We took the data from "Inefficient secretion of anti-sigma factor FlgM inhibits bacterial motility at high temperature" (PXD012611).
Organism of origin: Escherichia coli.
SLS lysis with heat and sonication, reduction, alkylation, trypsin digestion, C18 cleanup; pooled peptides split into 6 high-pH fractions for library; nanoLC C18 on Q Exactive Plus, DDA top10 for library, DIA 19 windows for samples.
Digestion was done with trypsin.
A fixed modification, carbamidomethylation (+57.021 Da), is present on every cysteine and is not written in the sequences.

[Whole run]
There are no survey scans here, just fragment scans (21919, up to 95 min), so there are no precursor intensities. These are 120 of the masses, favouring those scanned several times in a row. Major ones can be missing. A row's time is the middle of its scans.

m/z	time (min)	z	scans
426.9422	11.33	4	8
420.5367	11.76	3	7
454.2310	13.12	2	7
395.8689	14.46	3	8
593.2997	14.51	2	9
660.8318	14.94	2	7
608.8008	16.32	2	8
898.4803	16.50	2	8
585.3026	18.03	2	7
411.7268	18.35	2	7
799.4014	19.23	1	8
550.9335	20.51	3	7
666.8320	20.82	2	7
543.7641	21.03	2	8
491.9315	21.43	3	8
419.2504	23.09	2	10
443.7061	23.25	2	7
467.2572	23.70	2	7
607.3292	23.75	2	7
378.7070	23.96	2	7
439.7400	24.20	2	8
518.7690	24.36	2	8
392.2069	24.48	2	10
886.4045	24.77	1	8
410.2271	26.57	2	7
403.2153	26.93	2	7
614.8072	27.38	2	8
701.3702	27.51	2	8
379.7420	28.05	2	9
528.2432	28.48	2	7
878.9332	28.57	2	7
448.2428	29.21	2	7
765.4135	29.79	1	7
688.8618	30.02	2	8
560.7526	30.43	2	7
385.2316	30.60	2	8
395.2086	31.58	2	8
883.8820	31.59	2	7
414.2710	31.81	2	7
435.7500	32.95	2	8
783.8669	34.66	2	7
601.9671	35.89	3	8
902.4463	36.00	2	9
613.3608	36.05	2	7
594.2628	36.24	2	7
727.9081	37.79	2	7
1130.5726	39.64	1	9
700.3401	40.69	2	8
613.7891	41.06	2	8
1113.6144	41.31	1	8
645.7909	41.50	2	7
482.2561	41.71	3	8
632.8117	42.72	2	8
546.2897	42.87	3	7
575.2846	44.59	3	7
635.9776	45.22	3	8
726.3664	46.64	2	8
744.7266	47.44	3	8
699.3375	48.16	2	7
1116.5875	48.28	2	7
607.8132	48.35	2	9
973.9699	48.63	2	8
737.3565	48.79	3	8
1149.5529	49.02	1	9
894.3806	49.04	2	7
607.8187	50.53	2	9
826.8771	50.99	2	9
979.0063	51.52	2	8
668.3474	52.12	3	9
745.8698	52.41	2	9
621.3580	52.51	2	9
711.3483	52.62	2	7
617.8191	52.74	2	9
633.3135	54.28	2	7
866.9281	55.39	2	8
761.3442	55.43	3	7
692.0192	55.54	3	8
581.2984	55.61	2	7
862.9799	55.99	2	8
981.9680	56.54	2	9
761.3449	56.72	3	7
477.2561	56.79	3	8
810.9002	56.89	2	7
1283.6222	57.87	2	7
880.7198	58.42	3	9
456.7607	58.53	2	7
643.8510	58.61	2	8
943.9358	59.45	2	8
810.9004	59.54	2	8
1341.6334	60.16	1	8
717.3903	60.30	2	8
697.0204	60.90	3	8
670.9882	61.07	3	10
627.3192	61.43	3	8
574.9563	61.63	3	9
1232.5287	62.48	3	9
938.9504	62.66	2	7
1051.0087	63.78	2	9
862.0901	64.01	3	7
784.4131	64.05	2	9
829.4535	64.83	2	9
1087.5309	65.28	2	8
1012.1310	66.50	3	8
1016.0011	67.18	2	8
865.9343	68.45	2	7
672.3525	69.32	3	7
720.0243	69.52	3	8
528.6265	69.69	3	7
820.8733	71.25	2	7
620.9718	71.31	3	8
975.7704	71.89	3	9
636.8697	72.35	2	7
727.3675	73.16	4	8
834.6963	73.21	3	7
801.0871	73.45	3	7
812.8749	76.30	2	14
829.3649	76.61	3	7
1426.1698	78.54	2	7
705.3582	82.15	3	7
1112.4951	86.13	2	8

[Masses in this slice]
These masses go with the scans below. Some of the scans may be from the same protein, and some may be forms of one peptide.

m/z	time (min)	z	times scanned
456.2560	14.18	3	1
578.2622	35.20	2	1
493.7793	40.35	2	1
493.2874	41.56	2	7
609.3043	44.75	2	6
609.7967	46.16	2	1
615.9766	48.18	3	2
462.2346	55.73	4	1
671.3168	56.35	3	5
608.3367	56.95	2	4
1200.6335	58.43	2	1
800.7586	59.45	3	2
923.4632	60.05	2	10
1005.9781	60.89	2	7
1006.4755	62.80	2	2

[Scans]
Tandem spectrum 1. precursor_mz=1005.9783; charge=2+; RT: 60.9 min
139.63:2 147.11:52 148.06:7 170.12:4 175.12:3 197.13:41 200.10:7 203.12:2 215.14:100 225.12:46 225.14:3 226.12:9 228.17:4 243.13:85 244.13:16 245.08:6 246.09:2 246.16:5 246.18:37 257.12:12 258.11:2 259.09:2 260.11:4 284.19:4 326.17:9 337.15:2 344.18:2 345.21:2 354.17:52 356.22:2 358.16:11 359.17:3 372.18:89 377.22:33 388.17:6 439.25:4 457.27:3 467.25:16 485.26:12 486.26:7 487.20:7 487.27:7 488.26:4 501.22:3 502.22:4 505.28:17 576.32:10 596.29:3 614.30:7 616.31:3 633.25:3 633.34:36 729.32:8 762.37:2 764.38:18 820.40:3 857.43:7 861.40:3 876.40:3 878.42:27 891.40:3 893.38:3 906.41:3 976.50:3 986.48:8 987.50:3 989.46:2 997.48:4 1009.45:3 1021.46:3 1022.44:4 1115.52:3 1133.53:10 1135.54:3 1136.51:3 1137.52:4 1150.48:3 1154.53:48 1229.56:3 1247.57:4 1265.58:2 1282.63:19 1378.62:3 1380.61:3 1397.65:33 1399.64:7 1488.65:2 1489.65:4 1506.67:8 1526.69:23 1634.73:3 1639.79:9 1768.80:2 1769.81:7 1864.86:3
Ranking: {"EIELEDKFENMGAQMVK": "high, 99%"}
Fragment matches: {"y1": 147.11, "y2": 246.18, "y3": 377.22, "y4": 505.28, "y5": 576.32, "y6": 633.34, "y7": 764.38, "y8": 878.42, "y10": 1154.53, "y11": 1282.63, "y12": 1397.65, "y13": 1526.69, "y14": 1639.79, "y14^2": 820.40, "y15": 1768.80, "b2": 243.13, "b3": 372.18, "b4": 485.26, "b5": 614.30, "b6": 729.32, "b7": 857.43, "b9": 1133.53, "b10": 1247.57, "b11": 1378.62, "b13": 1506.67, "b14": 1634.73, "b16": 1864.86, "y2-H2O": 228.17, "y4-H2O": 487.27, "y4-NH3": 488.26, "y6-NH3": 616.31, "y8-NH3": 861.40, "y9-H2O": 989.46, "y10-H2O": 1136.51, "y10-NH3": 1137.52, "y12-NH3": 1380.61, "y15-NH3^2": 876.40, "b2-H2O": 225.12, "b3-H2O": 354.17, "b4-H2O": 467.25, "b5-H2O": 596.29, "b8-H2O": 986.48, "b9-H2O": 1115.52, "b10-H2O": 1229.56, "b13-H2O": 1488.65, "b13-NH3": 1489.65, "a2": 215.14, "a3": 344.18, "a4": 457.27, "precursor-NH3^2": 997.48, "int. AQ": 200.10, "int. DK": 244.13, "int. ED": 245.08, "int. NM": 246.09, "int. GAQ": 257.12, "int. QM": 260.11, "int. IEL": 356.22, "int. LED": 358.16, "int. QMV": 359.17, "int. MGAQ": 388.17, "int. LEDK": 486.26, "int. ELED": 487.20}

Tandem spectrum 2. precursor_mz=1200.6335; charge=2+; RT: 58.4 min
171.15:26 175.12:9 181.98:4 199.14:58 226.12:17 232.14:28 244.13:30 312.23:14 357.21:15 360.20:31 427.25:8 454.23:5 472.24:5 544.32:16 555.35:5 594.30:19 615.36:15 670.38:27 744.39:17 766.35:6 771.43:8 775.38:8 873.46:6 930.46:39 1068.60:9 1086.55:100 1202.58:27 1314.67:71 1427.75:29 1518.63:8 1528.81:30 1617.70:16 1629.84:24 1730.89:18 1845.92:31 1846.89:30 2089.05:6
Ranking: {"VVIN[+0.9840]KDTTTIIDGVGEEAAIQGR": "fairly high, 95%"}
Fragment matches: {"y1": 175.12, "y2": 232.14, "y3": 360.20, "y5": 544.32, "y6": 615.36, "y7": 744.39, "y9": 930.46, "y11": 1086.55, "y13": 1314.67, "y14": 1427.75, "y15": 1528.81, "y16": 1629.84, "y17": 1730.89, "y18": 1845.92, "y20": 2089.05, "b2": 199.14, "b3": 312.23, "b4": 427.25, "b5": 555.35, "b6": 670.38, "b7": 771.43, "b10-H2O": 1068.60, "a2": 171.15, "int. N[+0.9840]K": 244.13, "int. IN[+0.9840]K": 357.21}

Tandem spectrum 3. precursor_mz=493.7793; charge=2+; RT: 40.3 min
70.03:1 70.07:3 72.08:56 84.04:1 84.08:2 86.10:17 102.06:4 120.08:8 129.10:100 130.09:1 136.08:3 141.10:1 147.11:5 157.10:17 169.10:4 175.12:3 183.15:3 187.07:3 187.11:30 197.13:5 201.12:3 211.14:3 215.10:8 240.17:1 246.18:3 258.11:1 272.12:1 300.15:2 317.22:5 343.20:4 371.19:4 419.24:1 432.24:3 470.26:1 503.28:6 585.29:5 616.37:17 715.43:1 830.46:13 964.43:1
Ranking: {"GVN[+0.9840]VLADAVK": "high, 99%"}
Fragment matches: {"y1": 147.11, "y2": 246.18, "y3": 317.22, "y4": 432.24, "y5": 503.28, "y6": 616.37, "y7": 715.43, "y8": 830.46, "b2": 157.10, "b3": 272.12, "b4": 371.19, "y1-NH3": 130.09, "a2": 129.10, "a4": 343.20, "int. AD": 187.07, "int. VN[+0.9840]-CO": 187.11, "int. VN[+0.9840]": 215.10, "int. ADA": 258.11, "int. LAD": 300.15, "Imm-V": 72.08, "Imm-K-NH3": 84.08, "Imm-L/I": 86.10}

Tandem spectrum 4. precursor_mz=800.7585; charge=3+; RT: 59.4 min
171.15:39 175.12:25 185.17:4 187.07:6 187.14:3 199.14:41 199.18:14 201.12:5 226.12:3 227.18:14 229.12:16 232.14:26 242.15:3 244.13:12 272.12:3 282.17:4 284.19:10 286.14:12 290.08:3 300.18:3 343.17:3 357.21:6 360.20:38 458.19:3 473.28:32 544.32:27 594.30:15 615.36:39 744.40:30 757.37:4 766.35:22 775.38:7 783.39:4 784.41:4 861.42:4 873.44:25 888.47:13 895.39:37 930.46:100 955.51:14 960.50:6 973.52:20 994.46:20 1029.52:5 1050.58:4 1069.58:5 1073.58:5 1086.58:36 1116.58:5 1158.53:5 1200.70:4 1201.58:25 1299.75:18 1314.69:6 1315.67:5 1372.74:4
The same neutral mass as scan 2, at another charge. Shared peaks include that scan's b2, y1, y2, y3, y5, y6, y7 and y9.
Ranking: {"VVIN[+0.9840]KDTTTIIDGVGEEAAIQGR": "fairly high, 90%"}
Fragment matches: {"y1": 175.12, "y2": 232.14, "y3": 360.20, "y4": 473.28, "y5": 544.32, "y6": 615.36, "y7": 744.40, "y8": 873.44, "y9": 930.46, "y10": 1029.52, "y12": 1201.58, "b2": 199.14, "b9": 973.52, "b12": 1314.69, "y3-NH3": 343.17, "b9-H2O": 955.51, "b10-NH3": 1069.58, "a2": 171.15, "int. GE": 187.07, "int. II-CO": 199.18, "int. IN[+0.9840]-CO": 201.12, "int. II": 227.18, "int. IN[+0.9840]": 229.12, "int. IQ": 242.15, "int. N[+0.9840]K": 244.13, "int. DGV": 272.12, "int. IDG": 286.14, "int. IN[+0.9840]K": 357.21}

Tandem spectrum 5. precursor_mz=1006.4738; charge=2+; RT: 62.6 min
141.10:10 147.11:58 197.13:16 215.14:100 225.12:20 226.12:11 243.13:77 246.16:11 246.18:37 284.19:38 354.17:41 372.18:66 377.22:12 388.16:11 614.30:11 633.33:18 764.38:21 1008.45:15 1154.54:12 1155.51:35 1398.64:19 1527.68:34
Against scan 1, this peptide measures about 0.99 Da heavier. The peaks in common include that scan's b2, b3, b5, y1, y2, y3, y6 and y7. Shifted by that mass: that scan's y10 to 1155.51, y12 to 1398.64, y13 to 1527.68.
Ranking: {"EIELEDKFEN[+0.9840]MGAQMVK": "high, 98%"}
Fragment matches: {"y1": 147.11, "y2": 246.18, "y3": 377.22, "y6": 633.33, "y7": 764.38, "y9": 1008.45, "y10": 1155.51, "y12": 1398.64, "y13": 1527.68, "b2": 243.13, "b3": 372.18, "b5": 614.30, "b2-H2O": 225.12, "b3-H2O": 354.17, "a2": 215.14}

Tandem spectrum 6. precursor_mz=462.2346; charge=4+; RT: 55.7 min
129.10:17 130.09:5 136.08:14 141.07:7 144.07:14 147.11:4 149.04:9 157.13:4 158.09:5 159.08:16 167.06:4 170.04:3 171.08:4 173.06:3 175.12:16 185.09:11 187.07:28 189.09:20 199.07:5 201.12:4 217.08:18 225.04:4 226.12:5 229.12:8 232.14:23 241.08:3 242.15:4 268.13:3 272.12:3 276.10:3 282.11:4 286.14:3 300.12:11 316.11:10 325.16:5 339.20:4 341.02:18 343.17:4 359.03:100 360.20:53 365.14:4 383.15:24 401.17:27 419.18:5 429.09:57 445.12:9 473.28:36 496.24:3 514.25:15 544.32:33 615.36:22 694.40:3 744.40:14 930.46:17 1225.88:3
Against scan 2, this peptide measures about 554.34 Da lighter. Recurring here: scan 2's y1, y2, y3, y5, y6, y7 and y9. Moved by the same mass: that scan's b7 to 217.08 (b2 here).
Ranking: {"DTTTIIDGVGEEAAIQGR": "high, 99%"}
Fragment matches: {"y1": 175.12, "y2": 232.14, "y3": 360.20, "y4": 473.28, "y5": 544.32, "y6": 615.36, "y7": 744.40, "y9": 930.46, "b2": 217.08, "b4": 419.18, "y1-NH3": 158.09, "y3-NH3": 343.17, "b2-H2O": 199.07, "b3-H2O": 300.12, "b4-H2O": 401.17, "b5-H2O": 514.25, "a2": 189.09, "int. GE-CO": 159.08, "int. DG": 173.06, "int. GE": 187.07, "int. ID-CO": 201.12, "int. ID": 229.12, "int. IQ": 242.15, "int. DGV": 272.12, "int. IDG": 286.14, "int. GEE": 316.11}

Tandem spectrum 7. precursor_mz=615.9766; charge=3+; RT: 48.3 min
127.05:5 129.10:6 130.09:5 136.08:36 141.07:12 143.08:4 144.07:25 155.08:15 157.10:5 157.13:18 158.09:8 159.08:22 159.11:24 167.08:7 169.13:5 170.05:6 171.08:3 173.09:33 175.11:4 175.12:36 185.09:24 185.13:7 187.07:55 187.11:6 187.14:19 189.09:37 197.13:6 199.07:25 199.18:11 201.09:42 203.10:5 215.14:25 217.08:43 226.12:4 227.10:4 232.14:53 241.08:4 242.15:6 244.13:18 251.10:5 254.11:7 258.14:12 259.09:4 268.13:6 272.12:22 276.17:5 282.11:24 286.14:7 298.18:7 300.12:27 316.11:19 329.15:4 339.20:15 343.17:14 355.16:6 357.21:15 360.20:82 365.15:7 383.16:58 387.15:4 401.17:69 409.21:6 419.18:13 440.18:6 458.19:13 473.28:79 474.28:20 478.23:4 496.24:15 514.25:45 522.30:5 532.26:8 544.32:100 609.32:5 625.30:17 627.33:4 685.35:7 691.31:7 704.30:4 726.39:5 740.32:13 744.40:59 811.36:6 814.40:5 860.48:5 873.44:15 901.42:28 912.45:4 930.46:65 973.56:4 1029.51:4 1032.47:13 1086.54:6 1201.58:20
Same neutral mass as scan 6, in a different charge state, but 7 min earlier. Shared peaks include scan 6's b4, y1, y2, y3, y4, y5, y7 and y9.
Ranking: {"DTTTIIDGVGEEAAIQGR": "high, 99%"}
Fragment matches: {"y1": 175.12, "y2": 232.14, "y3": 360.20, "y4": 473.28, "y5": 544.32, "y7": 744.40, "y8": 873.44, "y9": 930.46, "y11": 1086.54, "y12": 1201.58, "b2": 217.08, "b4": 419.18, "b5": 532.26, "y1-NH3": 158.09, "y3-NH3": 343.17, "y7-H2O": 726.39, "y9-H2O": 912.45, "b2-H2O": 199.07, "b3-H2O": 300.12, "b4-H2O": 401.17, "b5-H2O": 514.25, "b6-H2O": 627.33, "a2": 189.09, "int. GV-CO": 129.10, "int. AA": 143.08, "int. GV": 157.10, "int. AI-CO": 157.13, "int. GE-CO": 159.08, "int. EA-CO": 173.09, "int. TT-CO": 175.11, "int. TT-H2O": 185.09, "int. AI": 185.13, "int. GE": 187.07, "int. TI-CO": 187.14, "int. TI-H2O": 197.13, "int. EA": 201.09, "int. TT": 203.10, "int. TI": 215.14, "int. EE-H2O": 241.08, "int. IQ": 242.15, "int. EE": 259.09, "int. DGV": 272.12, "int. IDG": 286.14, "int. GEE": 316.11, "int. DGVG": 329.15, "int. GEEA": 387.15}

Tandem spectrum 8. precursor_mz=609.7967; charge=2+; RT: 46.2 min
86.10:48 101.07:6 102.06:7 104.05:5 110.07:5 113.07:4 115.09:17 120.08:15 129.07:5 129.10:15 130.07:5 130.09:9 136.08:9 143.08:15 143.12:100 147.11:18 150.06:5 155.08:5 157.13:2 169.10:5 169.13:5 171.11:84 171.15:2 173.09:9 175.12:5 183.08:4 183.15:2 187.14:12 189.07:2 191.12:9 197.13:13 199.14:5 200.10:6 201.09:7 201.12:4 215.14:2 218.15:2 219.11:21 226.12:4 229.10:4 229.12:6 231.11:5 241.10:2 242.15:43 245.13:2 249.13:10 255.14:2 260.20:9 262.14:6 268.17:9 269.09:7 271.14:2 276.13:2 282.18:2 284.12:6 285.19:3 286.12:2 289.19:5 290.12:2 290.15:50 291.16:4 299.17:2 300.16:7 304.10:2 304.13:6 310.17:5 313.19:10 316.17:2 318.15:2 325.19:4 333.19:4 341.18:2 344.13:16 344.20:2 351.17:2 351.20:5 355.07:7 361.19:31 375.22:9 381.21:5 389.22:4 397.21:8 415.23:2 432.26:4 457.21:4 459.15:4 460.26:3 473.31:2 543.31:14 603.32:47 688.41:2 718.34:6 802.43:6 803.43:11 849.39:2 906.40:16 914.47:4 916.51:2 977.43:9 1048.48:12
Ranking: {"AVAAGMN[+0.9840]PMDLK": "high, 99%"}
Fragment matches: {"y1": 147.11, "y2": 260.20, "y3": 375.22, "y5": 603.32, "y6": 718.34, "y7": 849.39, "y8": 906.40, "y9": 977.43, "y10": 1048.48, "b2": 171.11, "b3": 242.15, "b4": 313.19, "y1-H2O": 129.10, "y1-NH3": 130.09, "y6-NH3^2": 351.17, "a2": 143.12, "a4": 285.19, "int. AG-CO": 101.07, "int. AA-CO": 115.09, "int. AG": 129.07, "int. AA": 143.08, "int. GM": 189.07, "int. AAG": 200.10, "int. DL-CO": 201.12, "int. PM": 229.10, "int. DL": 229.12, "int. VAAG": 299.17, "int. GMN[+0.9840]": 304.10, "int. MN[+0.9840]P": 344.13, "int. PMDL": 457.21, "int. N[+0.9840]PMD": 459.15, "Imm-L/I": 86.10, "Imm-M": 104.05}

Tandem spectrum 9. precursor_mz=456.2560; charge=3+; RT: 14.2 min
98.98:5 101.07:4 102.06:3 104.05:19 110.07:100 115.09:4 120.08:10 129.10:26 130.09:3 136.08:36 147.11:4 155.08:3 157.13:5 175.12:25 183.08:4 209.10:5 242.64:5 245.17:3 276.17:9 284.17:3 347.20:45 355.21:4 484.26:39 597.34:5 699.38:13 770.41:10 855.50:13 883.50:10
Ranking: {"KARVEDALHATR": "high, 99%"}
Fragment matches: {"y1": 175.12, "y2": 276.17, "y3": 347.20, "y4": 484.26, "y4^2": 242.64, "y5": 597.34, "b6": 699.38, "b7": 770.41, "b8": 883.50, "a8": 855.50, "int. HA": 209.10, "Imm-E": 102.06, "Imm-H": 110.07}

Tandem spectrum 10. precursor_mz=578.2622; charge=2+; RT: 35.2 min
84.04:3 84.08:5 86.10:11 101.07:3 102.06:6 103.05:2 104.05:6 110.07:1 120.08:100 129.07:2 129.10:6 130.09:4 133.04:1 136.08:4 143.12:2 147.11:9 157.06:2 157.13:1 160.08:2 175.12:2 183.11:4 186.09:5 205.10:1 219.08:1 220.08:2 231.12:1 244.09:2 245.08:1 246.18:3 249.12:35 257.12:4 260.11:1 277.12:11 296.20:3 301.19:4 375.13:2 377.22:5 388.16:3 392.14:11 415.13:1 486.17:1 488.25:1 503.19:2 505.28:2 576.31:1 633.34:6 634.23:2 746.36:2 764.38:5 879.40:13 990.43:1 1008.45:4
Compared with scan 5, this peptide measures about 856.42 Da lighter. Recurring here: that scan's y1, y2, y3, y6, y7 and y9.
Ranking: {"FEN[+0.9840]MGAQMVK": "high, 99%"}
Fragment matches: {"y1": 147.11, "y2": 246.18, "y3": 377.22, "y4": 505.28, "y5": 576.31, "y6": 633.34, "y7": 764.38, "y8": 879.40, "y9": 1008.45, "b2": 277.12, "b3": 392.14, "y1-H2O": 129.10, "y1-NH3": 130.09, "y4-NH3": 488.25, "y9-H2O": 990.43, "a2": 249.12, "int. GA": 129.07, "int. MV": 231.12, "int. EN[+0.9840]": 245.08, "int. GAQ": 257.12, "int. QM": 260.11, "int. N[+0.9840]MGA": 375.13, "int. MGAQ": 388.16, "Imm-E-H2O": 84.04, "Imm-K-NH3": 84.08, "Imm-Q": 101.07, "Imm-E": 102.06, "Imm-M": 104.05, "Imm-F": 120.08}

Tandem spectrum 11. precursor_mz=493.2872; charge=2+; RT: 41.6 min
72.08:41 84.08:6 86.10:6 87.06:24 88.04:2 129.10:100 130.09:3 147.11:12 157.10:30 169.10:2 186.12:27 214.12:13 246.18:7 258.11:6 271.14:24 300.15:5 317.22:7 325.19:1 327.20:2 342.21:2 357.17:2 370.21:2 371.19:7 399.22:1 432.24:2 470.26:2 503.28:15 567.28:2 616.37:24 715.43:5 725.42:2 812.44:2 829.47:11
Relative to scan 3, this peptide measures about 0.98 Da lighter. Recurring here: scan 3's b2, y1, y2, y3, y4, y5, y6 and y7. Moved by the same mass: that scan's b3 to 271.14, b4 to 370.21, y8 to 829.47.
Ranking: {"GVNVLADAVK": "high, 99%"}
Fragment matches: {"y1": 147.11, "y2": 246.18, "y3": 317.22, "y4": 432.24, "y5": 503.28, "y6": 616.37, "y7": 715.43, "y8": 829.47, "b2": 157.10, "b3": 271.14, "b4": 370.21, "y1-NH3": 130.09, "a2": 129.10, "a4": 342.21, "int. VN-CO": 186.12, "int. VN": 214.12, "int. ADA": 258.11, "int. LAD": 300.15, "int. NVL": 327.20, "int. ADAV": 357.17, "int. LADA": 371.19, "int. VLAD": 399.22, "Imm-V": 72.08, "Imm-K-NH3": 84.08, "Imm-L/I": 86.10, "Imm-N": 87.06, "Imm-D": 88.04}

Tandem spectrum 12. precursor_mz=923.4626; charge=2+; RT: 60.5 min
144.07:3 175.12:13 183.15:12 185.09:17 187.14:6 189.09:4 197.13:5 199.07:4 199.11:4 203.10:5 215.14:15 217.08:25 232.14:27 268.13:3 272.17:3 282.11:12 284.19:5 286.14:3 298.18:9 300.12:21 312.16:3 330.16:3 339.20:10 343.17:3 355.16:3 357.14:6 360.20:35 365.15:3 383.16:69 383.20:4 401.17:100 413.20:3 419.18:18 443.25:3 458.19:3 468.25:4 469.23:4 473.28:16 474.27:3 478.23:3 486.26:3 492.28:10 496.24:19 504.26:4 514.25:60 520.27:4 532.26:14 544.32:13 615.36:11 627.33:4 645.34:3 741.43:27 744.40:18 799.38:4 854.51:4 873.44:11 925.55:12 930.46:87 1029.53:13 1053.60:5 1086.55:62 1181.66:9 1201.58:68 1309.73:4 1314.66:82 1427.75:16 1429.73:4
The same neutral mass as scan 6, in a different charge state, but 5 min later. Recurring here: that scan's y1, y2, y3, y4, y5, y6, y7 and y9.
Ranking: {"DTTTIIDGVGEEAAIQGR": "high, 99%"}
Fragment matches: {"y1": 175.12, "y2": 232.14, "y3": 360.20, "y4": 473.28, "y5": 544.32, "y6": 615.36, "y7": 744.40, "y8": 873.44, "y9": 930.46, "y10": 1029.53, "y11": 1086.55, "y12": 1201.58, "y13": 1314.66, "y14": 1427.75, "b2": 217.08, "b4": 419.18, "b5": 532.26, "b6": 645.34, "y3-NH3": 343.17, "b2-H2O": 199.07, "b3-H2O": 300.12, "b4-H2O": 401.17, "b5-H2O": 514.25, "b6-H2O": 627.33, "b8-H2O": 799.38, "a2": 189.09, "a5": 504.26, "int. TT-H2O": 185.09, "int. TI-CO": 187.14, "int. TI-H2O": 197.13, "int. TT": 203.10, "int. TI": 215.14, "int. IDG": 286.14}

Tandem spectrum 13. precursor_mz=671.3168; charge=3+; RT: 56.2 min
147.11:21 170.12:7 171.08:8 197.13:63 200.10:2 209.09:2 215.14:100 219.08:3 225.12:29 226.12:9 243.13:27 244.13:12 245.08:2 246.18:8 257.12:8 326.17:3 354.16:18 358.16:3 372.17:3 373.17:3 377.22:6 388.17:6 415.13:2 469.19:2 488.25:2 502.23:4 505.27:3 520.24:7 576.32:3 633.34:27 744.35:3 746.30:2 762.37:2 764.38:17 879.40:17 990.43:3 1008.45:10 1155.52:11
Same neutral mass as scan 5, in a different charge state, but 6 min earlier. Recurring here: scan 5's b3, y1, y2, y3, y6, y7, y9 and y10.
Ranking: {"EIELEDKFEN[+0.9840]MGAQMVK": "high, 99%"}
Fragment matches: {"y1": 147.11, "y2": 246.18, "y3": 377.22, "y4": 505.27, "y5": 576.32, "y6": 633.34, "y7": 764.38, "y8": 879.40, "y9": 1008.45, "y10": 1155.52, "b2": 243.13, "b3": 372.17, "y4-NH3": 488.25, "y9-H2O": 990.43, "b2-H2O": 225.12, "b3-H2O": 354.16, "a2": 215.14, "int. AQ": 200.10, "int. DK": 244.13, "int. ED": 245.08, "int. GAQ": 257.12, "int. LED": 358.16, "int. EDK": 373.17, "int. MGAQ": 388.17, "int. EDKF": 520.24}

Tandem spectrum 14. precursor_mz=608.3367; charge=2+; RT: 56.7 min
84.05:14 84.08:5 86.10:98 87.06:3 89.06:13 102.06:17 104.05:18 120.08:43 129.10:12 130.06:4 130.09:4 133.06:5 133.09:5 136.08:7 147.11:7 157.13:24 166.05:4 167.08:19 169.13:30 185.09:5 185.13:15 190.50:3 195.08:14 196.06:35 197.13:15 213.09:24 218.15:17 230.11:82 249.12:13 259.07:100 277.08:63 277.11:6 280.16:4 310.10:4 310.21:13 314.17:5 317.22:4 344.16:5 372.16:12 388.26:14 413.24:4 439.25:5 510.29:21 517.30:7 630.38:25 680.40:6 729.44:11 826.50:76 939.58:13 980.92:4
Ranking: {"EM[+15.9949]LPVLEAVAK": "high, 99%"}
Fragment matches: {"y1": 147.11, "y2": 218.15, "y3": 317.22, "y4": 388.26, "y5": 517.30, "y6": 630.38, "y7": 729.44, "y8": 826.50, "y9": 939.58, "b2": 277.08, "y1-H2O": 129.10, "y1-NH3": 130.09, "b2-CH4SO": 213.09, "b2-H2O": 259.07, "b3-H2O": 372.16, "a1": 102.06, "int. PV-CO": 169.13, "int. PV": 197.13, "int. LPV": 310.21, "int. LEA": 314.17, "int. VLEA": 413.24, "int. PVLE": 439.25, "int. PVLEA": 510.29, "Imm-E-H2O": 84.05, "Imm-K-NH3": 84.08, "Imm-L/I": 86.10, "Imm-M": 104.05}

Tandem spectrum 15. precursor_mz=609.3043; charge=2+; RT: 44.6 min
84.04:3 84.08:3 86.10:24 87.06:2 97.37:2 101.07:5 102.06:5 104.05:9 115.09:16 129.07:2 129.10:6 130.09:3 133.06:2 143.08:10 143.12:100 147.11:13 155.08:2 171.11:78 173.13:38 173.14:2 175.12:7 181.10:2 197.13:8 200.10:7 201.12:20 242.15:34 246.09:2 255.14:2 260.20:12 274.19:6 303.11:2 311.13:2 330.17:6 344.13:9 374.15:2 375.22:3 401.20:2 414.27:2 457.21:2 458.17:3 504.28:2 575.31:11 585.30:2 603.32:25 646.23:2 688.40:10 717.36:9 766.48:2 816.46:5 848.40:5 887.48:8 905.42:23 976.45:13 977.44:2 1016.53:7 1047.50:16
Compared with scan 8, the neutral mass is about 0.98 Da lighter. The peaks in common include that scan's b2, b3, y1, y2, y3 and y5. Shifted by that mass: scan 8's y6 to 717.36, y7 to 848.40, y8 to 905.42, y9 to 976.45, y10 to 1047.50.
Ranking: {"AVAAGMNPMDLK": "high, 99%"}
Fragment matches: {"y1": 147.11, "y2": 260.20, "y3": 375.22, "y5": 603.32, "y6": 717.36, "y7": 848.40, "y8": 905.42, "y9": 976.45, "y10": 1047.50, "b2": 171.11, "b3": 242.15, "y1-H2O": 129.10, "y1-NH3": 130.09, "y5-H2O": 585.30, "a2": 143.12, "int. AG-CO": 101.07, "int. AA-CO": 115.09, "int. AG": 129.07, "int. AA": 143.08, "int. AAG": 200.10, "int. MN": 246.09, "int. PMD": 344.13, "int. AGMN": 374.15, "int. PMDL": 457.21, "int. NPMD": 458.17, "Imm-K-NH3": 84.08, "Imm-L/I": 86.10, "Imm-N": 87.06, "Imm-M": 104.05}

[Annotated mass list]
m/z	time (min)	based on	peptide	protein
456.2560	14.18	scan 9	KARVEDALHATR	groEL
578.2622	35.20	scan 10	FEN[+0.9840]MGAQMVK	groEL
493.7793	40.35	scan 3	GVN[+0.9840]VLADAVK	groEL
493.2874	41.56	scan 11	GVNVLADAVK	groEL
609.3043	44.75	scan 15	AVAAGMNPMDLK	groEL
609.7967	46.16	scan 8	AVAAGMN[+0.9840]PMDLK	groEL
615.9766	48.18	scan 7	DTTTIIDGVGEEAAIQGR	groEL
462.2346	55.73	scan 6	DTTTIIDGVGEEAAIQGR	groEL
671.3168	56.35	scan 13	EIELEDKFEN[+0.9840]MGAQMVK	groEL
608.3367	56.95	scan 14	EM[+15.9949]LPVLEAVAK	groEL
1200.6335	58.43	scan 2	VVIN[+0.9840]KDTTTIIDGVGEEAAIQGR	groEL
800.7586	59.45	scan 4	VVIN[+0.9840]KDTTTIIDGVGEEAAIQGR	groEL
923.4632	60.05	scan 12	DTTTIIDGVGEEAAIQGR	groEL
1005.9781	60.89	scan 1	EIELEDKFENMGAQMVK	groEL
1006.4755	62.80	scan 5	EIELEDKFEN[+0.9840]MGAQMVK	groEL

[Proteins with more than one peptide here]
- Scans 1, 2, 3, 4, 5, 6, 7, 8, 9, 10, 11, 12, 13, 14 and 15: 8 peptides of Chaperonin GroEL (groEL, P0A6F7). These scans cover residues 19-28, 59-75, 106-117, 232-242, 323-345 and 393-404 of its 548 residues.